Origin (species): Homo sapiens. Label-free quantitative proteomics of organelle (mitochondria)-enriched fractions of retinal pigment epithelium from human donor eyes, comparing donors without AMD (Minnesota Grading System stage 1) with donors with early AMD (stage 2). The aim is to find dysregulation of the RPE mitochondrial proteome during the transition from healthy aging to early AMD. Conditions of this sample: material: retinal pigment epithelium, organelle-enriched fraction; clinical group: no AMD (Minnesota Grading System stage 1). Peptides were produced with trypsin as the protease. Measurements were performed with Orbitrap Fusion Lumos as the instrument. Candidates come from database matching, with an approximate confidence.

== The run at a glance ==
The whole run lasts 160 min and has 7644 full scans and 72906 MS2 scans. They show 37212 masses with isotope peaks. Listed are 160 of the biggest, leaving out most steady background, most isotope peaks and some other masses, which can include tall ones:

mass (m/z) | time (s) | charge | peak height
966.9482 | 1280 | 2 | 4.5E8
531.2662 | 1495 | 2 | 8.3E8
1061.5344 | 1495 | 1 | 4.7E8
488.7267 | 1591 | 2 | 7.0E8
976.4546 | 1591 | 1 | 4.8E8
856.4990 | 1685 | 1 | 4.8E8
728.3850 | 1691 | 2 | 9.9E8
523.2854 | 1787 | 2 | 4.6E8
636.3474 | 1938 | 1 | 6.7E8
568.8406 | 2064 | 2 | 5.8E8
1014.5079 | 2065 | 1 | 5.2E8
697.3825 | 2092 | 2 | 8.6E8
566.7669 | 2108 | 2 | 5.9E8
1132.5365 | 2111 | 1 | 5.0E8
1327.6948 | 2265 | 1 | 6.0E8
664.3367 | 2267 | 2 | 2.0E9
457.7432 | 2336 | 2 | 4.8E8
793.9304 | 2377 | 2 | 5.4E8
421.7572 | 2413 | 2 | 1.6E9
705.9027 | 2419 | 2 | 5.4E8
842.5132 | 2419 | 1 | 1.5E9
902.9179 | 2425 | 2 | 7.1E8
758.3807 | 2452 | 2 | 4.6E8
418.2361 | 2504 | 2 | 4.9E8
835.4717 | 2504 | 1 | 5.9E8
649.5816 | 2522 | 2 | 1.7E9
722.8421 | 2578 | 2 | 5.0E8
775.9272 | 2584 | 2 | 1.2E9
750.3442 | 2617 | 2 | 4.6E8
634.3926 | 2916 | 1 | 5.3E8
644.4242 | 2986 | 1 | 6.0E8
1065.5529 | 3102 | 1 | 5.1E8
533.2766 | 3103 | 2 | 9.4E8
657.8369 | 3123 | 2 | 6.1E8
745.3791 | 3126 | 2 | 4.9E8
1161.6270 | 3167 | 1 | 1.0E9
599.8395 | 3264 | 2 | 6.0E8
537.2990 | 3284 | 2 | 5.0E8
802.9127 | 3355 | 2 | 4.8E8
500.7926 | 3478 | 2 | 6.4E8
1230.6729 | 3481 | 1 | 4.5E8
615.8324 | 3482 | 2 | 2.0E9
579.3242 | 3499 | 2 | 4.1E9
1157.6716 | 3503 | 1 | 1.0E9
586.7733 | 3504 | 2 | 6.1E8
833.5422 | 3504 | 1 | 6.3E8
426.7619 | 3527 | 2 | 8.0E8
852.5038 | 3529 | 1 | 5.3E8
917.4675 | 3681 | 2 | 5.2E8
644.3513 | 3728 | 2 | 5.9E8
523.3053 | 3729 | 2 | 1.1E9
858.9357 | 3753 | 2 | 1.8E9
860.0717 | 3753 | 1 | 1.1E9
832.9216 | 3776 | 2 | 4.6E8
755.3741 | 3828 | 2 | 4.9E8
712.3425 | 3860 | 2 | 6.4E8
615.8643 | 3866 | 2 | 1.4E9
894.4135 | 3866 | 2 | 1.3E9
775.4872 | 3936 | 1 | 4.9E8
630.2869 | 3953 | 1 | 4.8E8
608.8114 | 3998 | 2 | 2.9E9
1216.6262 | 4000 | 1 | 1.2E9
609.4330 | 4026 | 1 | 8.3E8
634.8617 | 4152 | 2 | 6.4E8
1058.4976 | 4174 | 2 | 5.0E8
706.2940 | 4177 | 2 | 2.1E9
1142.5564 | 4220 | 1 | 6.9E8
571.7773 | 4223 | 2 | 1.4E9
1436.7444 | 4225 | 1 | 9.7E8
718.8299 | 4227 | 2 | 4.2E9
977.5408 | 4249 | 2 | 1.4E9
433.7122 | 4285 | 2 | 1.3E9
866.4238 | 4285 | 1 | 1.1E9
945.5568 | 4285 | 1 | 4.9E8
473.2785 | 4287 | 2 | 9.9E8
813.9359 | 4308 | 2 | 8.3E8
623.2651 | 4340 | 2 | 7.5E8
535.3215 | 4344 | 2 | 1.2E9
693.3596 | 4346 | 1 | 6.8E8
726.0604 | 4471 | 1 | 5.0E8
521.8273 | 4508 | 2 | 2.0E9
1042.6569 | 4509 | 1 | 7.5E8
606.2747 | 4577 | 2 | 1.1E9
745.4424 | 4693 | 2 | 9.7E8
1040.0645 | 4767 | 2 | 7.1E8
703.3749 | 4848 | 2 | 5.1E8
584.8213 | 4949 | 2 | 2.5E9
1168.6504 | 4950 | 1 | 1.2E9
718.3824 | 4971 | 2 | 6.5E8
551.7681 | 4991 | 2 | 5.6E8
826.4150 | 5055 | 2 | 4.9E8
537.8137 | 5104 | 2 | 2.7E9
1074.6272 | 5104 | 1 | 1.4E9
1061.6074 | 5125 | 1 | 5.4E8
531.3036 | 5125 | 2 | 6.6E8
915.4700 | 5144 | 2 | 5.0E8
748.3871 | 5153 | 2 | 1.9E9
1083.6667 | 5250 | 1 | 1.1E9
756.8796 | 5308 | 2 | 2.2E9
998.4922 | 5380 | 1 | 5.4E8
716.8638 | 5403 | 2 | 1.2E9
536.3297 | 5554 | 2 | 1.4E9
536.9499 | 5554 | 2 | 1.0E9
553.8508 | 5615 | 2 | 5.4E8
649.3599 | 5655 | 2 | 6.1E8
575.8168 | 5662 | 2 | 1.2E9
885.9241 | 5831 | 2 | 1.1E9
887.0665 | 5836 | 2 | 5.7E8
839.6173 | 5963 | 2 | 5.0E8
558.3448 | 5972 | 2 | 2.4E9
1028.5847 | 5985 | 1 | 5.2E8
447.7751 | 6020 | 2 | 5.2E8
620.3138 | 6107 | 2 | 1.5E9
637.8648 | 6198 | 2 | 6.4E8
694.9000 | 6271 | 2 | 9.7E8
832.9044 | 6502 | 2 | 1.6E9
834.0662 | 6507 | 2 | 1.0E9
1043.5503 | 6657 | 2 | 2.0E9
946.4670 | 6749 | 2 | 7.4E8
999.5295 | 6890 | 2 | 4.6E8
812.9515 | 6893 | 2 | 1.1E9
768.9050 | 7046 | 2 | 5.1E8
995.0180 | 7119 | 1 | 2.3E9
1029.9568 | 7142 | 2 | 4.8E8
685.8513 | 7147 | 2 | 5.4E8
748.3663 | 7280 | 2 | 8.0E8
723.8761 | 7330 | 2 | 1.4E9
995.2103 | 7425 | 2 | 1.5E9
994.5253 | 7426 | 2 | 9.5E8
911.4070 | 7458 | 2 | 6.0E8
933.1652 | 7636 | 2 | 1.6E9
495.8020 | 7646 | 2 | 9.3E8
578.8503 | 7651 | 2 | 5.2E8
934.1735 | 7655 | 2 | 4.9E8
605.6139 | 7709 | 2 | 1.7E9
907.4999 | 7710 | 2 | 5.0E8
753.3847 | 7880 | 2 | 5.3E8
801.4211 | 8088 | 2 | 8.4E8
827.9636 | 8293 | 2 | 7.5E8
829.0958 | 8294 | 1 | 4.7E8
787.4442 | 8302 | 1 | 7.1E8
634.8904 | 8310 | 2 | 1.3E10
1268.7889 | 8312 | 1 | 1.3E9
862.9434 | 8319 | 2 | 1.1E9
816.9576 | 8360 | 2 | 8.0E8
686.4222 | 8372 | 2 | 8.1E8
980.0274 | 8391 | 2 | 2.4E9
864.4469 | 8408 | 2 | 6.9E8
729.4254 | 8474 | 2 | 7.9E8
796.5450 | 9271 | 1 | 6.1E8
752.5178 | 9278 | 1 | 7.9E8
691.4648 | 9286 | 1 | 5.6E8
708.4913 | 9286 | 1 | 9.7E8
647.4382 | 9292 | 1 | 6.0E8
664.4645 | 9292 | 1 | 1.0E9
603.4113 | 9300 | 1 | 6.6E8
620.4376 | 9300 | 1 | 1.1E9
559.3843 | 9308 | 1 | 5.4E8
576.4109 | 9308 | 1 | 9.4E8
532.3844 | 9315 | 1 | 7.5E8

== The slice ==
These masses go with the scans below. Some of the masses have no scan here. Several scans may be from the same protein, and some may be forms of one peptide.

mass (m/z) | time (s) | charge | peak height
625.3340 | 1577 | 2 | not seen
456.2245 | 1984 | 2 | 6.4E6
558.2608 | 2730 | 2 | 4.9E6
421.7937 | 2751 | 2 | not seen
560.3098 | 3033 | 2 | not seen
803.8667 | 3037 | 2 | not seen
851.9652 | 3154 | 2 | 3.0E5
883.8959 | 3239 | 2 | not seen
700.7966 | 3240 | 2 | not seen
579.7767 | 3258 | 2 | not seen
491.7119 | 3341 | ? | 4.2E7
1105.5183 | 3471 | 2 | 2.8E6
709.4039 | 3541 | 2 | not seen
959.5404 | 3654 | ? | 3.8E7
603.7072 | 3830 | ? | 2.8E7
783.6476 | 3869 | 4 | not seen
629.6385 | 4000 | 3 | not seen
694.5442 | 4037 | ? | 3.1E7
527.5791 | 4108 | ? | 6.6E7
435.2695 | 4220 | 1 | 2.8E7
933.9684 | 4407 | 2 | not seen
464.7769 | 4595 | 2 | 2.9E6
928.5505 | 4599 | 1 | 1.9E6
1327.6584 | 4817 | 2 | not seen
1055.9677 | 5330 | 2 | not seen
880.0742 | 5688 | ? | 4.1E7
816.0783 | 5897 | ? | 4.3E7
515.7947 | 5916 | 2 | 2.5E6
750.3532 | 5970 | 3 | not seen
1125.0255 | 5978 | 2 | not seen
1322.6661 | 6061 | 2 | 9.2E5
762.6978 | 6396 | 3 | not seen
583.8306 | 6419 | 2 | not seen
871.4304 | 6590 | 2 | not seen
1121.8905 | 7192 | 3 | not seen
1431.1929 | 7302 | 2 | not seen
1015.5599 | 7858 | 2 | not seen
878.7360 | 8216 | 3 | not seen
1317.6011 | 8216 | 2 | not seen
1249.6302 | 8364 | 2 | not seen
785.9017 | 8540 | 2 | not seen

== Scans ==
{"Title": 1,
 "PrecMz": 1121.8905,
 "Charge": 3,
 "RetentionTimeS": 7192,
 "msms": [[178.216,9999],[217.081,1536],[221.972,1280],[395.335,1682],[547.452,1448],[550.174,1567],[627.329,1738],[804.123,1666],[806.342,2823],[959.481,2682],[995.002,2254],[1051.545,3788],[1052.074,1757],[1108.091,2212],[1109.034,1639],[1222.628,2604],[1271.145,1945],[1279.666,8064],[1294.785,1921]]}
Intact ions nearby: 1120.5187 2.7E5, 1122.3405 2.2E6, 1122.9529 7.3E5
Likeliest peptide: SSVLSQLHDVTNLSTPTHAILSAANPTSAAGSES 60%
From: Isoform XE of Plasma membrane calcium-transporting ATPase 3 (ATP2B3, Q16720-5), if the peptide is right
Assignments: 217.081 y2-H2O; 806.342 y9; 959.481 b18²⁺; 995.002 b19²⁺; 1051.545 b20²⁺; 1108.091 b21²⁺; 1222.628 b24²⁺; 1271.145 b25-NH3²⁺; 1279.666 b25²⁺

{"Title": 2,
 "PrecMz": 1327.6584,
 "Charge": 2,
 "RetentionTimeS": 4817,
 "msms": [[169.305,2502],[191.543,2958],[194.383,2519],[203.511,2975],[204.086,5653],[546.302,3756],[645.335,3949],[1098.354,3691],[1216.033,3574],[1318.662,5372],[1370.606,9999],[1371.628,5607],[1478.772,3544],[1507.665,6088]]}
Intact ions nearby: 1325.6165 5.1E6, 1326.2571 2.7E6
Likeliest peptide: AAVLQELATHLHPAEPEEGDSNVAR 60%
From: Protein LRATD2 (LRATD2, Q96KN1), if the peptide is right
Assignments: 546.302 y5; 1318.662 precursor-H2O²⁺; 1370.606 y13; 1507.665 y14

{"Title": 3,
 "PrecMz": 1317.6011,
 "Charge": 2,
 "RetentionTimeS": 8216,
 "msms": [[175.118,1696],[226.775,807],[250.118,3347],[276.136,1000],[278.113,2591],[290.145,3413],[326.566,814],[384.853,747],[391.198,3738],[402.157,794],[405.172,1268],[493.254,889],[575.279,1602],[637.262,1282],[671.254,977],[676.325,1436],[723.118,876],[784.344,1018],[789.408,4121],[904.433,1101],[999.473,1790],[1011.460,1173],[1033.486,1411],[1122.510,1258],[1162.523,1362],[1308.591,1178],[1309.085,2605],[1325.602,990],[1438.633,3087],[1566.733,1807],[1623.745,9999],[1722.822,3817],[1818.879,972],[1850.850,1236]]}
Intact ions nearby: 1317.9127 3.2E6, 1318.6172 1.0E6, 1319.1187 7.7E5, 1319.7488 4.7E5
Likeliest peptide: NYIMDFQVGKEFEEDLTGIDDR 99%
From: Retinol-binding protein 1 (RBP1, P09455)
Assignments: 175.118 y1; 250.118 a2; 276.136 internal FQ; 278.113 b2; 290.145 y2; 391.198 b3; 405.172 y3; 575.279 y5; 637.262 b5; 676.325 y6; 789.408 y7; 904.433 y8; 999.473 y17²⁺; 1011.460 b8; 1033.486 y9; 1122.510 y19²⁺; 1162.523 y10; 1308.591 precursor-H2O²⁺; 1309.085 precursor-NH3²⁺; 1325.602 b11; 1438.633 y12; 1566.733 y13; 1623.745 y14; 1722.822 y15

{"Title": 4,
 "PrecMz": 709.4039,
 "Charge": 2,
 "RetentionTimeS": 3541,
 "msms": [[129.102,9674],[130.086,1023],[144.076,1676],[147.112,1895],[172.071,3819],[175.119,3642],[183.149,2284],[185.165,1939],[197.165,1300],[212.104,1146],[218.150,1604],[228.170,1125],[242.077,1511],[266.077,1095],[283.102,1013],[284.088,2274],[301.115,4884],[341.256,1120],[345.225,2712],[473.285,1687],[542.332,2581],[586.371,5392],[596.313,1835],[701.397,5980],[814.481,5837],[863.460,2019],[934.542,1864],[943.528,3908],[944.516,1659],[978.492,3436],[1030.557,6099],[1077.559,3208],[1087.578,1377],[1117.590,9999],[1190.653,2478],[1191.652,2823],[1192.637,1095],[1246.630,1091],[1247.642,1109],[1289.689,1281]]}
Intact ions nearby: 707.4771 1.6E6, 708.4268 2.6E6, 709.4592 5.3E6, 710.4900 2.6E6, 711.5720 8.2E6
Likeliest peptide: KVIVDFSSPNIAK 99%
From: Arginine--tRNA ligase, cytoplasmic (RARS1, P54136)
Assignments: 129.102 y1-H2O; 130.086 y1-NH3; 147.112 y1; 218.150 y2; 228.170 b2; 341.256 b3; 542.332 y5; 863.460 y8; 978.492 y9; 1077.559 y10; 1087.578 b10; 1190.653 y11; 1191.652 y11 13C; 1289.689 y12
Probably co-isolated: NGESSELDLQGIR, charge 2, m/z 709.35; its peaks: 172.071 b2; 175.119 y1; 301.115 b3; 345.225 y3; 473.285 y4; 586.371 y5; 701.397 y6; 814.481 y7; 1030.557 y9; 1117.590 y10; 1246.630 y11

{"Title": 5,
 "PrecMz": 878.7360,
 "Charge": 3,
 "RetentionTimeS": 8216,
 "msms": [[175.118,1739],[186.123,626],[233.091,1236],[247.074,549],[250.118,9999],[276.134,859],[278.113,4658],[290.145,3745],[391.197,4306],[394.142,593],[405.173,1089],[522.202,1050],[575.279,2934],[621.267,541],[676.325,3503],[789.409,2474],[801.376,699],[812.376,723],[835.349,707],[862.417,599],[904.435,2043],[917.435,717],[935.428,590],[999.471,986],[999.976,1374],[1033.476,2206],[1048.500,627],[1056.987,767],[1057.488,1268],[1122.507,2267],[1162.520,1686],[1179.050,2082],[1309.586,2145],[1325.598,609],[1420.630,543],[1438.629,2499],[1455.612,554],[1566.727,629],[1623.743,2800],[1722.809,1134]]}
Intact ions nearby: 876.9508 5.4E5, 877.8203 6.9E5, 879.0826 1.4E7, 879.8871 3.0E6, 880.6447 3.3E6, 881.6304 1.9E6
Same neutral mass as scan 3, at another charge and at about the same time. The peaks in common include that scan's y9, y10, y12, y13, y14, y15, y17²⁺ and y19²⁺.
Likeliest peptide: NYIMDFQVGKEFEEDLTGIDDR 99%
From: Retinol-binding protein 1 (RBP1, P09455)
Assignments: 175.118 y1; 186.123 internal GK; 247.074 internal MD; 250.118 a2; 276.134 internal FQ; 278.113 b2; 290.145 y2; 391.197 b3; 394.142 internal MDF; 405.173 y3; 522.202 internal MDFQ; 575.279 y5; 676.325 y6; 789.409 y7; 812.376 y14²⁺; 904.435 y8; 917.435 y16-NH3²⁺; 999.471 y17²⁺; 999.976 y17²⁺ 13C; 1033.476 y9; 1056.987 y18²⁺; 1057.488 y18²⁺ 13C; 1122.507 y19²⁺; 1162.520 y10; 1179.050 y20²⁺; 1309.586 y11; 1420.630 y12-H2O; 1438.629 y12; 1566.727 y13; 1623.743 y14; 1722.809 y15

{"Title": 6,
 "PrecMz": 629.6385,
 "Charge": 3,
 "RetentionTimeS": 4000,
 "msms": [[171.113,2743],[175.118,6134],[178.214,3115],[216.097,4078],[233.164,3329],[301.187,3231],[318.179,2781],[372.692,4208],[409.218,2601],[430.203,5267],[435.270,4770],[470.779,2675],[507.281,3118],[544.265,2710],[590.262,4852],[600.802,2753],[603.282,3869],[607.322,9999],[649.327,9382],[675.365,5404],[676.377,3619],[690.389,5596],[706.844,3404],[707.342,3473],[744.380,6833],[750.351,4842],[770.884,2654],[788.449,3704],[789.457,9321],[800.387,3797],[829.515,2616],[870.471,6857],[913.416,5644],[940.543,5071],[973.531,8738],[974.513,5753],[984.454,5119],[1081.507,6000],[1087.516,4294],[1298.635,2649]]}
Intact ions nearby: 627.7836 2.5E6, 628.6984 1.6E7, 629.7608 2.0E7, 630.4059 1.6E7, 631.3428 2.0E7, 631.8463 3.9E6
Likeliest peptide: AGSMKDPLLDDHGDFIR 99%
From: Unconventional myosin-VI (MYO6, Q9UM54)
Assignments: 175.118 y1; 216.097 b3; 372.692 y6²⁺; 430.203 y7²⁺; 435.270 y3; 544.265 y9²⁺; 590.262 b6; 600.802 y10²⁺; 607.322 y5; 649.327 y11²⁺; 706.844 y12²⁺; 707.342 y12²⁺ 13C; 744.380 y6; 770.884 y13²⁺; 800.387 b8; 1087.516 y9

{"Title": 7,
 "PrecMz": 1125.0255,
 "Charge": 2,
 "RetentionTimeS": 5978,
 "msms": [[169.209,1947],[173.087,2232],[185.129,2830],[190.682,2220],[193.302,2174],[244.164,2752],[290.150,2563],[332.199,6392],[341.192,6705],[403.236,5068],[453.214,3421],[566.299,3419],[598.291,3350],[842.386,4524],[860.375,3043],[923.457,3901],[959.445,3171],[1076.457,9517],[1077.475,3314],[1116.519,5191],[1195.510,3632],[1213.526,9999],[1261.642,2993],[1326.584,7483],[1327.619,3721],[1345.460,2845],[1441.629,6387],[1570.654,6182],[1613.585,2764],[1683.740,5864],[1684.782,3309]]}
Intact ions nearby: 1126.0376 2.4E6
Likeliest peptide: LAFAYLEDLHSEFDEQHGK 99%
From: Vesicle-trafficking protein SEC22b (SEC22B, O75396)
Assignments: 185.129 b2; 290.150 internal AFA; 332.199 b3; 341.192 y3; 403.236 b4; 453.214 internal AFAY; 566.299 b5; 598.291 y5; 842.386 y14²⁺; 860.375 y7; 923.457 b8; 959.445 y16²⁺; 1076.457 y9; 1116.519 precursor-NH3²⁺; 1195.510 y10-H2O; 1213.526 y10; 1326.584 y11; 1441.629 y12; 1570.654 y13; 1683.740 y14

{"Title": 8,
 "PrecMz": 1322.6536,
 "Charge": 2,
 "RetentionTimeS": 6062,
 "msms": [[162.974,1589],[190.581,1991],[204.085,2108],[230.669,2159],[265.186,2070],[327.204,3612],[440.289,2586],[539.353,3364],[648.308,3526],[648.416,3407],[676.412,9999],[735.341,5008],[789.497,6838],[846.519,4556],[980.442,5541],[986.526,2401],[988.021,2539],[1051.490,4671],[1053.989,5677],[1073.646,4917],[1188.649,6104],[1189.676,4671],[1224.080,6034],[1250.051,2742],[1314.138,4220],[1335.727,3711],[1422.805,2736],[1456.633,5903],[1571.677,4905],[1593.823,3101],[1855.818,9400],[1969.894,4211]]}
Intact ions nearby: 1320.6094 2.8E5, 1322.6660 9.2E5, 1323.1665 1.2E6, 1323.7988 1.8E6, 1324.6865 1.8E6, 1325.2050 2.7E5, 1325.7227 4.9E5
Likeliest peptide: VVAGVLHLGNIDFEEAGSTSGGC(cam)NLK 90%
From: Unconventional myosin-VI (MYO6, Q9UM54)
Assignments: 327.204 b4; 539.353 b6; 648.308 y6; 648.416 a7; 676.412 b7; 735.341 y7; 789.497 b8; 846.519 b9; 980.442 y10; 1051.490 y11; 1073.646 b11; 1314.138 precursor-NH3²⁺; 1335.727 b13; 1456.633 y14; 1571.677 y15; 1593.823 b15; 1855.818 y18

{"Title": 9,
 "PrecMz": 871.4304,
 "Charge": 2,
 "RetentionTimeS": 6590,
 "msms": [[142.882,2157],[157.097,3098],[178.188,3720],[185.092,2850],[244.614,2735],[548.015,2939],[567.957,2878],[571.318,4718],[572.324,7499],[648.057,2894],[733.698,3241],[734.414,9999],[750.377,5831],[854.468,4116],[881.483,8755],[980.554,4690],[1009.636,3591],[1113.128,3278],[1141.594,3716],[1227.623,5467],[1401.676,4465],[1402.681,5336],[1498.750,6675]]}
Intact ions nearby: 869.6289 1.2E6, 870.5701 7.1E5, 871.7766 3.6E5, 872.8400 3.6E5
Likeliest peptide: SGVPSSSC(cam)VFPTFTLR 90%
From: Rho GTPase-activating protein 39 (ARHGAP39, Q9C0H5)
Assignments: 734.414 y6; 881.483 y7; 980.554 y8; 1227.623 y10; 1401.676 y12; 1402.681 y12 13C; 1498.750 y13

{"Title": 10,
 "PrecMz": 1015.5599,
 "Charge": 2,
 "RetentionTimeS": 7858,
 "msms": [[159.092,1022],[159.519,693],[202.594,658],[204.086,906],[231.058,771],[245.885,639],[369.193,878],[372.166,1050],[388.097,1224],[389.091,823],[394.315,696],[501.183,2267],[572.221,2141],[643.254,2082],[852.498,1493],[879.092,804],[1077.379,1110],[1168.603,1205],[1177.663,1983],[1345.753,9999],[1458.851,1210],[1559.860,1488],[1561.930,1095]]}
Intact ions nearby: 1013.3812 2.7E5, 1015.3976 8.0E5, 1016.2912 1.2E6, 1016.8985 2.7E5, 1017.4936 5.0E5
Likeliest peptide: GQWVTLPAPLDTINVHLR 90%
From: Lysosomal alpha-glucosidase (GAA, P10253)
Assignments: 159.092 imm. W; 372.166 b3; 852.498 y7; 1177.663 y10; 1345.753 y12; 1458.851 y13; 1559.860 y14

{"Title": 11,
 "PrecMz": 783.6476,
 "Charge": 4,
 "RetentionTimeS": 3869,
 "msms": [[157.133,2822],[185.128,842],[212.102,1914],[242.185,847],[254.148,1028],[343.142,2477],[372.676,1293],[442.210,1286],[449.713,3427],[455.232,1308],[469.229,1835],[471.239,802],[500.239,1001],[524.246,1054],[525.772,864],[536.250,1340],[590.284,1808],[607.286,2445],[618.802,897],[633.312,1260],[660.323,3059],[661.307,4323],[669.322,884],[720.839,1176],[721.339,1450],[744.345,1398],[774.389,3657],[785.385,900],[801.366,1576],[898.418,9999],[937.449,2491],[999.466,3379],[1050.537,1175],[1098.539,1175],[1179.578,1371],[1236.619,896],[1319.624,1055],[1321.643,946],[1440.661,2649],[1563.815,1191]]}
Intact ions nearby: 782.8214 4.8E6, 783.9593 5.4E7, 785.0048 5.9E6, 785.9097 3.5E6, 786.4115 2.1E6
Likeliest peptide: ALSDHHIYLEGTLLKPNMVTPGHAC(cam)TQK 99%
From: Fructose-bisphosphate aldolase A (ALDOA, P04075)
Assignments: 157.133 a2; 185.128 b2; 212.102 internal PN; 242.185 internal LK; 254.148 b3-H2O; 343.142 internal PNM; 372.676 y6²⁺; 442.210 internal PNMV; 449.713 y8²⁺; 469.229 b8²⁺; 471.239 internal KPNM; 500.239 y9²⁺; 524.246 b5; 525.772 b9²⁺; 536.250 y4; 607.286 y5; 618.802 b11²⁺; 633.312 a6; 660.323 b12-H2O²⁺; 661.307 b6; 669.322 b12²⁺; 720.839 y13²⁺; 721.339 y13²⁺ 13C; 744.345 y6; 774.389 b7; 801.366 y7; 898.418 y8; 937.449 b8; 999.466 y9; 1050.537 b9; 1098.539 y10; 1179.578 b10; 1440.661 y13; 1563.815 b14

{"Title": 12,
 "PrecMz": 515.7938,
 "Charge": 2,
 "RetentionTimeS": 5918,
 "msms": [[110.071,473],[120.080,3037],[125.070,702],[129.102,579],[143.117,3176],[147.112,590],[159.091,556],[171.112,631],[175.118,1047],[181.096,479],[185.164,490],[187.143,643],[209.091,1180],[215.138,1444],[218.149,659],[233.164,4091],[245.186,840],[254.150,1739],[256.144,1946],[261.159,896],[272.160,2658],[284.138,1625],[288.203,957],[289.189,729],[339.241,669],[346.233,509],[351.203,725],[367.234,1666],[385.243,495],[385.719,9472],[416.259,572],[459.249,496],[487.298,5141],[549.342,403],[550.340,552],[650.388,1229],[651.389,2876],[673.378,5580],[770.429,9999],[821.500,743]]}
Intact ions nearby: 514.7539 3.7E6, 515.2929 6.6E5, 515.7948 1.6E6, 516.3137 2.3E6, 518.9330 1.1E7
Likeliest peptide: LFPWAQIR 99%
From: Leucyl-cystinyl aminopeptidase (LNPEP, Q9UIQ6)
Assignments: 120.080 imm. F; 159.091 imm. W; 175.118 y1; 233.164 a2; 256.144 internal PW-CO; 261.159 b2; 284.138 internal PW; 288.203 y2; 385.719 y6²⁺; 416.259 y3; 459.249 y7²⁺; 487.298 y4; 673.378 y5; 770.429 y6

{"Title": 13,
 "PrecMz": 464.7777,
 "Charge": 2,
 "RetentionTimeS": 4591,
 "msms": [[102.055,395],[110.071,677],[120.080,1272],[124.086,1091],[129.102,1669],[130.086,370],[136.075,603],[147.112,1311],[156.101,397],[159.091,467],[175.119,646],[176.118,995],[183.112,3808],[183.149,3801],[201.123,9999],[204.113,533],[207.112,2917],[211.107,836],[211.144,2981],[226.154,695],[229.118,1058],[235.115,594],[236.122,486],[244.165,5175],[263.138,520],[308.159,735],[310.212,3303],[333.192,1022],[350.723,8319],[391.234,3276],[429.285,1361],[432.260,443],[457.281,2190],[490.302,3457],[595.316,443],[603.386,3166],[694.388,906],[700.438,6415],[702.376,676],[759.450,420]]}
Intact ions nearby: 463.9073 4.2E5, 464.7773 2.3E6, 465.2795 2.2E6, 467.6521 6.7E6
Likeliest peptide: EVPLVFPK 99%
From: Acyl-coenzyme A thioesterase 9, mitochondrial (ACOT9, Q9Y305)
Assignments: 102.055 a1; 120.080 imm. F; 129.102 y1-H2O; 130.086 y1-NH3; 147.112 y1; 183.149 internal PL-CO; 201.123 a2; 211.107 b2-H2O; 211.144 internal PL; 226.154 y2-H2O; 229.118 b2; 244.165 y2; 308.159 b3-H2O; 310.212 internal VPL; 350.723 y6²⁺; 391.234 y3; 457.281 internal PLVF; 490.302 y4; 603.386 y5; 700.438 y6

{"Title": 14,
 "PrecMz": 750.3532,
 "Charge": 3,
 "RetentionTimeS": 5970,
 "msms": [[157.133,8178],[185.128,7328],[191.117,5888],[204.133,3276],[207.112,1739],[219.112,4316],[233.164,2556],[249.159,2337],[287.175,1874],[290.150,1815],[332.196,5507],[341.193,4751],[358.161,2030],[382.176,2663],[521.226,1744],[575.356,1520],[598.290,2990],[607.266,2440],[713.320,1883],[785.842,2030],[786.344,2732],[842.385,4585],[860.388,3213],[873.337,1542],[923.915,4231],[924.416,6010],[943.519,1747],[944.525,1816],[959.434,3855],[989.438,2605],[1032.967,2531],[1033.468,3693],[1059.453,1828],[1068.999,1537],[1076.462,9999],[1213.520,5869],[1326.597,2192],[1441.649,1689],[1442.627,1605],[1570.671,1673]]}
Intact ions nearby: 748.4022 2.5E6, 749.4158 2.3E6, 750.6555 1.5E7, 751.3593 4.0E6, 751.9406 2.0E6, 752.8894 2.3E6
The same neutral mass as scan 7, in a different charge state and at about the same time. Recurring here: scan 7's y7, y9, y10, y11, y12, y13, y14²⁺ and y16²⁺.
Likeliest peptide: LAFAYLEDLHSEFDEQHGK 99%
From: Vesicle-trafficking protein SEC22b (SEC22B, O75396)
Assignments: 157.133 a2; 185.128 b2; 191.117 internal AF-CO; 204.133 y2; 219.112 internal AF; 290.150 internal AFA; 332.196 b3; 341.193 y3; 358.161 internal LED; 382.176 internal FAY; 521.226 internal YLED; 598.290 y5; 607.266 y10²⁺; 713.320 y6; 785.842 y13²⁺; 786.344 y13²⁺ 13C; 842.385 y14²⁺; 860.388 y7; 923.915 y15²⁺; 924.416 y15²⁺ 13C; 959.434 y16²⁺; 989.438 y8; 1032.967 y17²⁺; 1033.468 y17²⁺ 13C; 1076.462 y9; 1213.520 y10; 1326.597 y11; 1441.649 y12; 1570.671 y13

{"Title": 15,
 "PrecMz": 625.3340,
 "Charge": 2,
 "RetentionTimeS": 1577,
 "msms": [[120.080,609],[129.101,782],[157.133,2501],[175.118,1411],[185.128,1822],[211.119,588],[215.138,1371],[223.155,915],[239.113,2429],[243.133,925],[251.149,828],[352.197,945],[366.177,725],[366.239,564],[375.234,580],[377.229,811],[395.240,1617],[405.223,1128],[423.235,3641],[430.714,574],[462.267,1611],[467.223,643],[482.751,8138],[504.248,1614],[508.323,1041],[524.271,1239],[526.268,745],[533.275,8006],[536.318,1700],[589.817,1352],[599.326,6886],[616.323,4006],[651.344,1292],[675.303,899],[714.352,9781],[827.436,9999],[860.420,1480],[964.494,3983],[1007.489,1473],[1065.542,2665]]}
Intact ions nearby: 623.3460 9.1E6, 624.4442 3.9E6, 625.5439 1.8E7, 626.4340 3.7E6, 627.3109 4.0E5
Likeliest peptide: ALTHIDHSLSR 99%
From: Methionine--tRNA ligase, cytoplasmic (MARS1, P56192)
Assignments: 157.133 a2; 175.118 y1; 185.128 b2; 211.119 internal TH-CO; 215.138 internal LT; 223.155 internal HI-CO; 239.113 internal TH; 251.149 internal HI; 352.197 internal LTH; 366.177 internal HID; 375.234 y3; 395.240 a4; 405.223 b4-H2O; 423.235 b4; 462.267 y4; 467.223 internal THID; 482.751 y8²⁺; 508.323 a5; 524.271 y9-H2O²⁺; 533.275 y9²⁺; 536.318 b5; 589.817 y10²⁺; 599.326 y5; 651.344 b6; 714.352 y6; 827.436 y7; 964.494 y8; 1065.542 y9

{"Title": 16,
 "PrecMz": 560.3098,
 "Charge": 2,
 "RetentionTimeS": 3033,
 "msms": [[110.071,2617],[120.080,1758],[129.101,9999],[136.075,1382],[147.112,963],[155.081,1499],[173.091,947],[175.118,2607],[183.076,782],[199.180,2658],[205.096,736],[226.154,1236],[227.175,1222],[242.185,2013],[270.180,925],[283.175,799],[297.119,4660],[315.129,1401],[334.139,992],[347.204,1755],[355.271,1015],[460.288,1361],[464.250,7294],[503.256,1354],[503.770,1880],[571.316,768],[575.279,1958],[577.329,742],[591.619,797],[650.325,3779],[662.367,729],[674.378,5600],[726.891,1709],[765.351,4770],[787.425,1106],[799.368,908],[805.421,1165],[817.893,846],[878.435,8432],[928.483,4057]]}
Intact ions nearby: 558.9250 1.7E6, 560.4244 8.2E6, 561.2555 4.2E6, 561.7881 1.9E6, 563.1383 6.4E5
Likeliest peptide: LKIDFGEAAR 99%
From: Guanine nucleotide-binding protein G(i) subunit alpha-3 (GNAI3, P08754)
Assignments: 120.080 imm. F; 175.118 y1; 205.096 internal FG; 242.185 b2; 334.139 internal FGE; 355.271 b3; 464.250 b9-H2O²⁺; 503.256 y5; 503.770 y9²⁺; 650.325 y6; 765.351 y7; 878.435 y8; 928.483 b9-NH3

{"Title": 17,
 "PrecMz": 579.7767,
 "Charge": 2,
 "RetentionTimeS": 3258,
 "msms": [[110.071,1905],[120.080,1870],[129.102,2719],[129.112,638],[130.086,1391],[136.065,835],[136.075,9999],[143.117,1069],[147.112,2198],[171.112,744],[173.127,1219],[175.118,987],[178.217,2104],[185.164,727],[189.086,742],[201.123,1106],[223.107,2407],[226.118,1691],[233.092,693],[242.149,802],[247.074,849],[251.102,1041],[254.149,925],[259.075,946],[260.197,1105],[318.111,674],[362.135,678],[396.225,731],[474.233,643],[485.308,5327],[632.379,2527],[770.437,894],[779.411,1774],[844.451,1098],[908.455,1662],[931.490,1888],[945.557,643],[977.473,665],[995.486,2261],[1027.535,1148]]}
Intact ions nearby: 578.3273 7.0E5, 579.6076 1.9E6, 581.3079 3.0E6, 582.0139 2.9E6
Likeliest peptide: YSEM(ox)FPQIK 99%
From: Sodium- and chloride-dependent transporter XTRP3 (SLC6A20, Q9NP91)
Assignments: 120.080 imm. F; 129.102 y1-H2O; 130.086 y1-NH3; 136.075 imm. Y; 147.112 y1; 223.107 a2; 226.118 internal PQ; 233.092 b2-H2O; 242.149 internal QI; 251.102 b2; 260.197 y2; 362.135 b3-H2O; 485.308 y4; 632.379 y5; 779.411 y6; 844.451 y7-CH4SO; 908.455 y7; 931.490 y8-CH4SO; 977.473 y8-H2O; 995.486 y8

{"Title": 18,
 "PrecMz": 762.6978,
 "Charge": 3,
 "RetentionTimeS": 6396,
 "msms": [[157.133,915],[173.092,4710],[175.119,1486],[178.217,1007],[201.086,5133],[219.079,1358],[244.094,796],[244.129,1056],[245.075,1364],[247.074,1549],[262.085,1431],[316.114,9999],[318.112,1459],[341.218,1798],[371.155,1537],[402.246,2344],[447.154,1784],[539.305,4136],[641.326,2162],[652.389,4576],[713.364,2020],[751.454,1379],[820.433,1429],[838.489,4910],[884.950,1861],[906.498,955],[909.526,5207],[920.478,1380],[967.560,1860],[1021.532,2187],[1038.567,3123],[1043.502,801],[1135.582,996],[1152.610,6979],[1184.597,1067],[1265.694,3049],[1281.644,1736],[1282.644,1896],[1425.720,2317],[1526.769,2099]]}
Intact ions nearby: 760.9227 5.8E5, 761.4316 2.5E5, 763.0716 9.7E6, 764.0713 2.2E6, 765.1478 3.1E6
Likeliest peptide: AEDMAELTC(cam)LNEASVLHNLR 99%
From: Myosin-14 (MYH14, Q7Z406)
Assignments: 173.092 a2; 175.119 y1; 201.086 b2; 219.079 internal DM-CO; 244.094 internal NE; 245.075 internal ED; 247.074 internal DM; 262.085 internal TC(cam); 316.114 b3; 318.112 internal DMA; 402.246 y3; 447.154 b4; 539.305 y4; 652.389 y5; 713.364 y12²⁺; 751.454 y6; 820.433 y14²⁺; 838.489 y7; 884.950 y15²⁺; 909.526 y8; 920.478 y16²⁺; 1021.532 y9-NH3; 1038.567 y9; 1043.502 y18²⁺; 1135.582 y10-NH3; 1152.610 y10; 1265.694 y11; 1425.720 y12; 1526.769 y13

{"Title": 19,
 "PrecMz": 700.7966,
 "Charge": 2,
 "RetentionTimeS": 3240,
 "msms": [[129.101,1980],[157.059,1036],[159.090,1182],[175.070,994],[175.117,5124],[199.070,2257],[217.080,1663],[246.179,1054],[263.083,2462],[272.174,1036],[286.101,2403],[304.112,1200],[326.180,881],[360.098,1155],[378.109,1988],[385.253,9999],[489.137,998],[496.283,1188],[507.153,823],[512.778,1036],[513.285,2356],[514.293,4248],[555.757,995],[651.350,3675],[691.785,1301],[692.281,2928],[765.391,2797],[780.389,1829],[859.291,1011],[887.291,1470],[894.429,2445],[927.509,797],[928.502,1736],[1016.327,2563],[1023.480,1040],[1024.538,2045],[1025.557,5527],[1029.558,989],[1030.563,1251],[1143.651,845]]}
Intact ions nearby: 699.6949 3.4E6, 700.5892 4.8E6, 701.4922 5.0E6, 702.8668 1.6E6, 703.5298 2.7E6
Likeliest peptide: C(pyrocam)FSEENHEPLR 75%
From: Vacuolar protein sorting-associated protein 35 (VPS35, Q96QK1), if the peptide is right
Assignments: 175.117 y1; 199.070 internal SE-H2O; 217.080 internal SE; 263.083 a2; 326.180 y5²⁺; 360.098 b3-H2O; 378.109 b3; 385.253 y3; 489.137 b4-H2O; 496.283 y4-H2O; 507.153 b4; 514.293 y4; 555.757 y9²⁺; 651.350 y5; 691.785 precursor-H2O²⁺; 692.281 precursor-NH3²⁺; 765.391 y6; 859.291 a7; 887.291 b7; 894.429 y7; 1016.327 b8; 1023.480 y8

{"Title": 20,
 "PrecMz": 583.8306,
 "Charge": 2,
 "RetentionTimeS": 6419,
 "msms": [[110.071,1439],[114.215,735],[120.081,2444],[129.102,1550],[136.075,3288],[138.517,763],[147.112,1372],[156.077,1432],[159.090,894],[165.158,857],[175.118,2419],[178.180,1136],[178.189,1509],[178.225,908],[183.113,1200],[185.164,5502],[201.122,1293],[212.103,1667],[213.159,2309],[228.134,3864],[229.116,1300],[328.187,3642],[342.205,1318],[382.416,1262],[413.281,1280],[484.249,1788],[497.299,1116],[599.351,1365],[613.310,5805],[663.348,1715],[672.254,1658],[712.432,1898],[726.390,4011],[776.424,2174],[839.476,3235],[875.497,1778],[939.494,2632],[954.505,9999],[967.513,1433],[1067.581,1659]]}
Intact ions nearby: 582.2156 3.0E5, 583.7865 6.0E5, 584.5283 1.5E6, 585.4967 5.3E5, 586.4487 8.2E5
Likeliest peptide: VLDLIFYQR 99%
From: Rho guanine nucleotide exchange factor 11 (ARHGEF11, O15085)
Assignments: 120.081 imm. F; 136.075 imm. Y; 175.118 y1; 185.164 a2; 201.122 internal LD-CO; 213.159 b2; 229.116 internal LD; 328.187 b3; 613.310 y4; 726.390 y5; 839.476 y6; 954.505 y7; 1067.581 y8

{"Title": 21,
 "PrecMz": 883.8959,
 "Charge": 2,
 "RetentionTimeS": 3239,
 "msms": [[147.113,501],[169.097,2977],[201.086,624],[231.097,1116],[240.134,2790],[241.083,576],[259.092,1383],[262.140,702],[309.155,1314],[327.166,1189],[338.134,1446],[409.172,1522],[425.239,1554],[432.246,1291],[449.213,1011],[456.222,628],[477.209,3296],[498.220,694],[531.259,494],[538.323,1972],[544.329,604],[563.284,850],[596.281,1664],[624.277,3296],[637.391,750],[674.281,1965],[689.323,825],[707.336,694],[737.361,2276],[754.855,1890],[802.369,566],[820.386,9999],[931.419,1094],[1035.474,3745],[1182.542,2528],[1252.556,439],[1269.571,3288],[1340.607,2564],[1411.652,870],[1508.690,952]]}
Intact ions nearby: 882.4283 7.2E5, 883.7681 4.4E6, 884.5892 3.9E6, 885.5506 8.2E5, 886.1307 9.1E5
Likeliest peptide: EEPAASFSQP(ox)GSMGLDK 99%
From: Multiple coagulation factor deficiency protein 2 (MCFD2, Q8NI22)
Assignments: 147.113 y1; 169.097 internal PA; 231.097 a2; 240.134 internal PAA; 241.083 b2-H2O; 259.092 b2; 262.140 y2; 327.166 internal PAAS; 338.134 b3-H2O; 409.172 b4-H2O; 432.246 y4; 498.220 b5; 563.284 y5; 689.323 y7-H2O; 707.336 y7; 754.855 y15²⁺; 802.369 y8-H2O; 820.386 y8; 931.419 y9-NH3; 1035.474 y10; 1182.542 y11; 1252.556 y12-NH3; 1269.571 y12; 1340.607 y13; 1411.652 y14; 1508.690 y15

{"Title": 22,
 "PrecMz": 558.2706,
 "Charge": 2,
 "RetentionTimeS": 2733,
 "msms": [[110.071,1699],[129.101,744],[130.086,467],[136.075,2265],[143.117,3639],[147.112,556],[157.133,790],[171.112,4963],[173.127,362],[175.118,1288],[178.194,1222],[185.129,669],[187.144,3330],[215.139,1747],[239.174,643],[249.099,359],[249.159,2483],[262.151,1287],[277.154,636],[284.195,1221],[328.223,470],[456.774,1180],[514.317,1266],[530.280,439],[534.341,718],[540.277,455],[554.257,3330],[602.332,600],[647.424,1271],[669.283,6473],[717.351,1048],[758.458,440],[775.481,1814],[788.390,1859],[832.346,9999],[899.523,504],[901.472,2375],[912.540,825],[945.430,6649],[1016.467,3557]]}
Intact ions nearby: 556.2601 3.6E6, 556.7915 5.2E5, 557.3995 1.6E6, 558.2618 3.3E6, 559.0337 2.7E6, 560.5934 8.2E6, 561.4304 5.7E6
Likeliest peptide: VALYDYESR 99%
From: Proto-oncogene tyrosine-protein kinase Src (SRC, P12931)
Assignments: 136.075 imm. Y; 143.117 a2; 157.133 internal AL-CO; 171.112 b2; 175.118 y1; 185.129 internal AL; 249.159 internal LY-CO; 262.151 y2; 277.154 internal LY; 284.195 b3; 554.257 y4; 669.283 y5; 832.346 y6; 945.430 y7; 1016.467 y8

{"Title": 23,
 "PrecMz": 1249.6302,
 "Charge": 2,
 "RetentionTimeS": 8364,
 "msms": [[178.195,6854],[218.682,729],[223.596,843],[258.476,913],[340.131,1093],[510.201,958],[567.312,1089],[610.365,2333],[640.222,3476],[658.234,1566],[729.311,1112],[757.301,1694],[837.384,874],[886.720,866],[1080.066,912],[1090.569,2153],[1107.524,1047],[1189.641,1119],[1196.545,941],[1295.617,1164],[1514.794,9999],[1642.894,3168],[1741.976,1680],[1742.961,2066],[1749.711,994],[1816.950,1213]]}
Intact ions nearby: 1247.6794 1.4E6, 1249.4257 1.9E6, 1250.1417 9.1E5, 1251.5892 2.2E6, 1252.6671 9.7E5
Likeliest peptide: C(pyrocam)PVC(cam)TGVVKPDIVFFGEPLPQR 40%
From: NAD-dependent protein deacetylase sirtuin-3, mitochondrial (SIRT3, Q9NTG7), if the peptide is right
Assignments: 340.131 b3; 610.365 y5; 640.222 b6-H2O; 658.234 b6; 729.311 a7; 757.301 b7; 1080.066 y19²⁺; 1090.569 y9; 1189.641 y10; 1196.545 b11; 1514.794 y13; 1642.894 y14; 1741.976 y15

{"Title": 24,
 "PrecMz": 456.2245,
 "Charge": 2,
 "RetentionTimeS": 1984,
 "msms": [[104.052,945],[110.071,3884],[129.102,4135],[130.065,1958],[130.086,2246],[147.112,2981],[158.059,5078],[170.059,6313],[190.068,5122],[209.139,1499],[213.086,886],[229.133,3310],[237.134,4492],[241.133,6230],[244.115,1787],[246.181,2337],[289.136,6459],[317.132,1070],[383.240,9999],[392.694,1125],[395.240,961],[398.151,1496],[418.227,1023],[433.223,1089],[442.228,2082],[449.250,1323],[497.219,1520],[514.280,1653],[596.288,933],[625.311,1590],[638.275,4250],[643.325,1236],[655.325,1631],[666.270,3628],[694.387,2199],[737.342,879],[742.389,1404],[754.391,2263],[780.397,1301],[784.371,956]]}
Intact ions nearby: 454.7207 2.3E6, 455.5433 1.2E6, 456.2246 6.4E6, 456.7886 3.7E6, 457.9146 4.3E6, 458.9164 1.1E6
Likeliest peptide: no peptide assigned

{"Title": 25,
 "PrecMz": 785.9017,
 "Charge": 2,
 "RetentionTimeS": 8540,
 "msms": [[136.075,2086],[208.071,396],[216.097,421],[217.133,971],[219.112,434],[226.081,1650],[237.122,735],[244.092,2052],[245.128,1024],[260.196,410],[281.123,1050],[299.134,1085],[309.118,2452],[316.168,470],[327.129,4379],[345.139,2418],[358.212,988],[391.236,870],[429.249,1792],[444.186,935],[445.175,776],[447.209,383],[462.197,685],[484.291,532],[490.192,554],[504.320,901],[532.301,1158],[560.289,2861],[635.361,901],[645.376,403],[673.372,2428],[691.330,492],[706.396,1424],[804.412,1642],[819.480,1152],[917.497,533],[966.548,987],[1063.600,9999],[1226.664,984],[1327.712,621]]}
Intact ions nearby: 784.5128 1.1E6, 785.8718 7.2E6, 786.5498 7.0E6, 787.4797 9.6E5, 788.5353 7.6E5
Likeliest peptide: ENTYPFLAMIMLK 99%
From: FAS-associated factor 2 (FAF2, Q96CS3)
Assignments: 136.075 imm. Y; 216.097 a2; 217.133 internal PF-CO; 226.081 b2-H2O; 244.092 b2; 245.128 internal PF; 260.196 y2; 316.168 internal LAM; 327.129 b3-H2O; 345.139 b3; 358.212 internal PFL; 391.236 y3; 429.249 internal PFLA; 447.209 internal AMIM; 490.192 b4-H2O; 504.320 y4; 532.301 y9²⁺; 560.289 internal PFLAM; 635.361 y5; 673.372 internal PFLAMI; 706.396 y6; 819.480 y7; 966.548 y8; 1063.600 y9; 1226.664 y10; 1327.712 y11

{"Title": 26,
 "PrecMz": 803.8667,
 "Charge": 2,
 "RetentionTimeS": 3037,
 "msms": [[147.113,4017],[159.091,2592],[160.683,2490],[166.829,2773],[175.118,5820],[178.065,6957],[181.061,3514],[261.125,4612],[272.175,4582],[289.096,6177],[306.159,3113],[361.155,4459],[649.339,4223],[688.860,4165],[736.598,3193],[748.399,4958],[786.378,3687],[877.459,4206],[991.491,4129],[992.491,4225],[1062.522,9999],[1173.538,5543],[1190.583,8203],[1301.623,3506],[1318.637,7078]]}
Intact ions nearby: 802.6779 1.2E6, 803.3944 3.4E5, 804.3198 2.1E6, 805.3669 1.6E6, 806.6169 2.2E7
Likeliest peptide: C(cam)QQQANEVTEIMR 99%
From: Vesicle-associated membrane protein 5 (VAMP5, O95183)
Assignments: 175.118 y1; 289.096 b2; 306.159 y2; 649.339 y5; 748.399 y6; 991.491 y8; 992.491 y8 13C; 1062.522 y9; 1173.538 y10-NH3; 1190.583 y10; 1301.623 y11-NH3; 1318.637 y11

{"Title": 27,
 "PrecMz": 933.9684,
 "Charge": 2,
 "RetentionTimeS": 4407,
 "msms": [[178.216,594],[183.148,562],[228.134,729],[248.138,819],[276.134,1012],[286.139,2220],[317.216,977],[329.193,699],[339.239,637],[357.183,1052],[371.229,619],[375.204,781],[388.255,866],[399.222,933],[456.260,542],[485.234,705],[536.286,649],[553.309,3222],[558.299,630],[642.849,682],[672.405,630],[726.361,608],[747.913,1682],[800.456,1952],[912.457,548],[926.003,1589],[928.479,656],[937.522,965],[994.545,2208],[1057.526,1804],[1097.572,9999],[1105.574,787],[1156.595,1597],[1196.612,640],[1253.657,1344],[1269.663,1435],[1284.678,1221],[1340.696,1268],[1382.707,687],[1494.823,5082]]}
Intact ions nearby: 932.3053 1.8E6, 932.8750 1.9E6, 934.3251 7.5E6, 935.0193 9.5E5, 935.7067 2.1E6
Likeliest peptide: LNEQEGVPSVFNPPPSR 90%
From: FAS-associated factor 2 (FAF2, Q96CS3)
Assignments: 228.134 b2; 286.139 internal EGV; 456.260 y4; 485.234 b4; 536.286 y5-NH3; 553.309 y5; 1097.572 y10; 1253.657 y12; 1382.707 y13

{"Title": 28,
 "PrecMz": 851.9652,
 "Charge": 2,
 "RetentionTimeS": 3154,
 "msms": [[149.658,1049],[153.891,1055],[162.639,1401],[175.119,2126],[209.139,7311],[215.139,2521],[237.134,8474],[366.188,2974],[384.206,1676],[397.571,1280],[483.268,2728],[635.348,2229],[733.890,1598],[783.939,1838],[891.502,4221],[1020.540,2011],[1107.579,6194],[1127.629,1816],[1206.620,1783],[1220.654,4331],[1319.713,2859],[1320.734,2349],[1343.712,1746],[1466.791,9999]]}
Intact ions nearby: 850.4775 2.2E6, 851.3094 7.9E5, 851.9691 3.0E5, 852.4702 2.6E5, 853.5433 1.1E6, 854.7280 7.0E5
Likeliest peptide: HVFVLSEAGKPIYSR 99%
From: Vacuolar fusion protein MON1 homolog B (MON1B, Q7L1V2)
Assignments: 175.119 y1; 209.139 a2; 237.134 b2; 366.188 b3-H2O; 384.206 b3; 483.268 b4; 635.348 y5; 733.890 y13²⁺; 891.502 y8; 1020.540 y9; 1107.579 y10; 1220.654 y11; 1319.713 y12; 1466.791 y13

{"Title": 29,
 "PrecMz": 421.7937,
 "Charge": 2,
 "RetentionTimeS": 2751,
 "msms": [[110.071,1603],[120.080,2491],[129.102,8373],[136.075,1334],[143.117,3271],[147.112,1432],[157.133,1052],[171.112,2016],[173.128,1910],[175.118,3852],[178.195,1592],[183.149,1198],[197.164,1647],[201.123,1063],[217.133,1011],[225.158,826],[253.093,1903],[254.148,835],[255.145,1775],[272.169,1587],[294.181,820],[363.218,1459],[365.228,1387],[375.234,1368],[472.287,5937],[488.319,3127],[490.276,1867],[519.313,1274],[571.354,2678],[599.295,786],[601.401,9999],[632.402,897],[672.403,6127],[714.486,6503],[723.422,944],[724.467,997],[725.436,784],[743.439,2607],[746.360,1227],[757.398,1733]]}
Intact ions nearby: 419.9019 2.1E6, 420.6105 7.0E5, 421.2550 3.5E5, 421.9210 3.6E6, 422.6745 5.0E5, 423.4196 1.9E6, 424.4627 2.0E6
Likeliest peptide: KLLLLSR 99%
From: TLC domain-containing protein 2 (TLCD2, A6NGC4)
Assignments: 175.118 y1; 225.158 b2-NH3; 375.234 y3; 488.319 y4; 601.401 y5; 714.486 y6

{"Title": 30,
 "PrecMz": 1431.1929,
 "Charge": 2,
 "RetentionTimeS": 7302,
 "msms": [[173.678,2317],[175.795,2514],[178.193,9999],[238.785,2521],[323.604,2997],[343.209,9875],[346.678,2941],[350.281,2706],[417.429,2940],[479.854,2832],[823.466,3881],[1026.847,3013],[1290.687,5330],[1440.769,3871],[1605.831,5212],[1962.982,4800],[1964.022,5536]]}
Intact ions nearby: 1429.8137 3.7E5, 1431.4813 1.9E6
Likeliest peptide: SVTDYDFAPFLNNSPQQNPAAQIPAR 60%
From: Unconventional myosin-VI (MYO6, Q9UM54), if the peptide is right
Assignments: 343.209 y3; 823.466 y8; 1290.687 y12; 1605.831 y15; 1962.982 y18

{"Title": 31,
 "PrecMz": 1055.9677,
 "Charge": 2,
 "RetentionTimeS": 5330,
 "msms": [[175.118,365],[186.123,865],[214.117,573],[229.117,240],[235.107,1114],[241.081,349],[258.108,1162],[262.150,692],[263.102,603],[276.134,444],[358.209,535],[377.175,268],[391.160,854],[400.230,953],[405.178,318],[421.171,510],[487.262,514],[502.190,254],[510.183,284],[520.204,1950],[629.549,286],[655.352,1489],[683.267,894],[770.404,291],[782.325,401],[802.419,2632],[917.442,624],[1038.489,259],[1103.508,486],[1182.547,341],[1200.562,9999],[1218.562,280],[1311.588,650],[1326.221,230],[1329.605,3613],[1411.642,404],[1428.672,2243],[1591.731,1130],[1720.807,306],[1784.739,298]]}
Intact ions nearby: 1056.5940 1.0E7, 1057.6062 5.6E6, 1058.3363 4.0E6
Likeliest peptide: DFQEYVEPGEDFPASPQR 99%
From: Cytoplasmic dynein 1 light intermediate chain 1 (DYNC1LI1, Q9Y6G9)
Assignments: 175.118 y1; 229.117 internal VE; 235.107 a2; 258.108 internal QE; 263.102 b2; 276.134 internal FQ; 391.160 b3; 400.230 y3; 405.178 internal FQE; 421.171 internal QEY; 487.262 y4; 502.190 b4-H2O; 520.204 b4; 655.352 y6; 683.267 b5; 802.419 y7; 917.442 y8; 1103.508 y10; 1182.547 y11-H2O; 1200.562 y11; 1311.588 y12-H2O; 1329.605 y12; 1411.642 y13-NH3; 1428.672 y13; 1591.731 y14

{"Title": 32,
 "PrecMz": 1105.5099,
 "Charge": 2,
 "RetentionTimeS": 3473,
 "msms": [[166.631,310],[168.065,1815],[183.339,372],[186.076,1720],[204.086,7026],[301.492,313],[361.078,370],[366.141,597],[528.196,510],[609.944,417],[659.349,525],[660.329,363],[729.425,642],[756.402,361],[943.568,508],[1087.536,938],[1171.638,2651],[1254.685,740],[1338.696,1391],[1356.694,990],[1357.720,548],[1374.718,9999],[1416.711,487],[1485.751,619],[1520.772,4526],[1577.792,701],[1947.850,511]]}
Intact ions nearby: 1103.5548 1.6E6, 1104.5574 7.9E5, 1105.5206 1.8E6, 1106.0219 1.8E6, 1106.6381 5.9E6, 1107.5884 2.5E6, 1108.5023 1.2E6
Likeliest peptide: N(HexNAc2Hex3Fuc1)NTIVNELVR 90%
From: Lysosomal alpha-glucosidase (GAA, P10253)
Assignments: 168.065 ox HexNAc-2H2O; 186.076 ox HexNAc-H2O; 204.086 ox HexNAc; 366.141 ox HexHexNAc; 528.196 ox Hex2HexNAc; 729.425 y6; 943.568 y8; 1171.638 Y0; 1374.718 Y1; 1520.772 Y1+Fuc; 1577.792 Y2

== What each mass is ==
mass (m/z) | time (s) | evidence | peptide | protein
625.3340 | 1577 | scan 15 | ALTHIDHSLSR | MARS1
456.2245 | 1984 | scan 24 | unassigned | -
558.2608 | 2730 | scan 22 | VALYDYESR | SRC
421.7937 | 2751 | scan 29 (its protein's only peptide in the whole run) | KLLLLSR | TLCD2 (rests on one peptide)
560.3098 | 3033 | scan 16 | LKIDFGEAAR | GNAI3
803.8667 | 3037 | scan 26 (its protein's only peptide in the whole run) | C(cam)QQQANEVTEIMR | VAMP5 (rests on one peptide)
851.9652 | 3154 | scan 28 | HVFVLSEAGKPIYSR | MON1B
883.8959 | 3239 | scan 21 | EEPAASFSQP(ox)GSMGLDK | MCFD2
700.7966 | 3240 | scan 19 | C(pyrocam)FSEENHEPLR (uncertain) | VPS35, if the peptide is right
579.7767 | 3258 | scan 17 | YSEM(ox)FPQIK | SLC6A20
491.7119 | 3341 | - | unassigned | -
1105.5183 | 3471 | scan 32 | N(HexNAc2Hex3Fuc1)NTIVNELVR | GAA
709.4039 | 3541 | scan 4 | KVIVDFSSPNIAK | RARS1
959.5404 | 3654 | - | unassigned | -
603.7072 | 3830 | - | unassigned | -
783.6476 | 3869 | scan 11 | ALSDHHIYLEGTLLKPNMVTPGHAC(cam)TQK | ALDOA
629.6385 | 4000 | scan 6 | AGSMKDPLLDDHGDFIR | MYO6
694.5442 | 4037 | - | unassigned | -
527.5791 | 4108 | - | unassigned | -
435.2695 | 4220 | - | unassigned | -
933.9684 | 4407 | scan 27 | LNEQEGVPSVFNPPPSR | FAF2
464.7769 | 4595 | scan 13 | EVPLVFPK | ACOT9
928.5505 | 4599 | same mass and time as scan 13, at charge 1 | EVPLVFPK | ACOT9
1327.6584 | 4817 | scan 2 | AAVLQELATHLHPAEPEEGDSNVAR (uncertain) | LRATD2, if the peptide is right
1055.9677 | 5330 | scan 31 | DFQEYVEPGEDFPASPQR | DYNC1LI1
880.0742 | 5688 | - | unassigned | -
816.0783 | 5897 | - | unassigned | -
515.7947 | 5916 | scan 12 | LFPWAQIR | LNPEP
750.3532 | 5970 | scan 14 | LAFAYLEDLHSEFDEQHGK | SEC22B
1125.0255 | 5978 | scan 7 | LAFAYLEDLHSEFDEQHGK | SEC22B
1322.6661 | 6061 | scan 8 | VVAGVLHLGNIDFEEAGSTSGGC(cam)NLK | MYO6
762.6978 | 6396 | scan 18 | AEDMAELTC(cam)LNEASVLHNLR | MYH14
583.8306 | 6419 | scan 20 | VLDLIFYQR | ARHGEF11
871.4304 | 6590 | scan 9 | SGVPSSSC(cam)VFPTFTLR | ARHGAP39
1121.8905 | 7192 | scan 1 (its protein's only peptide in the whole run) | SSVLSQLHDVTNLSTPTHAILSAANPTSAAGSES (uncertain) | ATP2B3, if the peptide is right (rests on one peptide)
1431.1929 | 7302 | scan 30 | SVTDYDFAPFLNNSPQQNPAAQIPAR (uncertain) | MYO6, if the peptide is right
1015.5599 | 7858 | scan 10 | GQWVTLPAPLDTINVHLR | GAA
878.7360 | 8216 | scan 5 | NYIMDFQVGKEFEEDLTGIDDR | RBP1
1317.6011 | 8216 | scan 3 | NYIMDFQVGKEFEEDLTGIDDR | RBP1
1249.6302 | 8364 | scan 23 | C(pyrocam)PVC(cam)TGVVKPDIVFFGEPLPQR (only a guess) | SIRT3, if the peptide is right
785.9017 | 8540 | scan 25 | ENTYPFLAMIMLK | FAF2

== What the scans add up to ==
- Scans 6 and 8: 2 peptides of Unconventional myosin-VI (MYO6, Q9UM54). These scans cover residues 303-319 and 340-365 of its 1294 residues. Scan 30 may belong here too.
- Scans 10 and 32: 2 peptides of Lysosomal alpha-glucosidase (GAA, P10253). These scans cover residues 802-819 and 882-891 of its 952 residues.
- Scans 25 and 27: 2 peptides of FAS-associated factor 2 (FAF2, Q96CS3). These scans cover residues 51-67 and 227-239 of its 445 residues.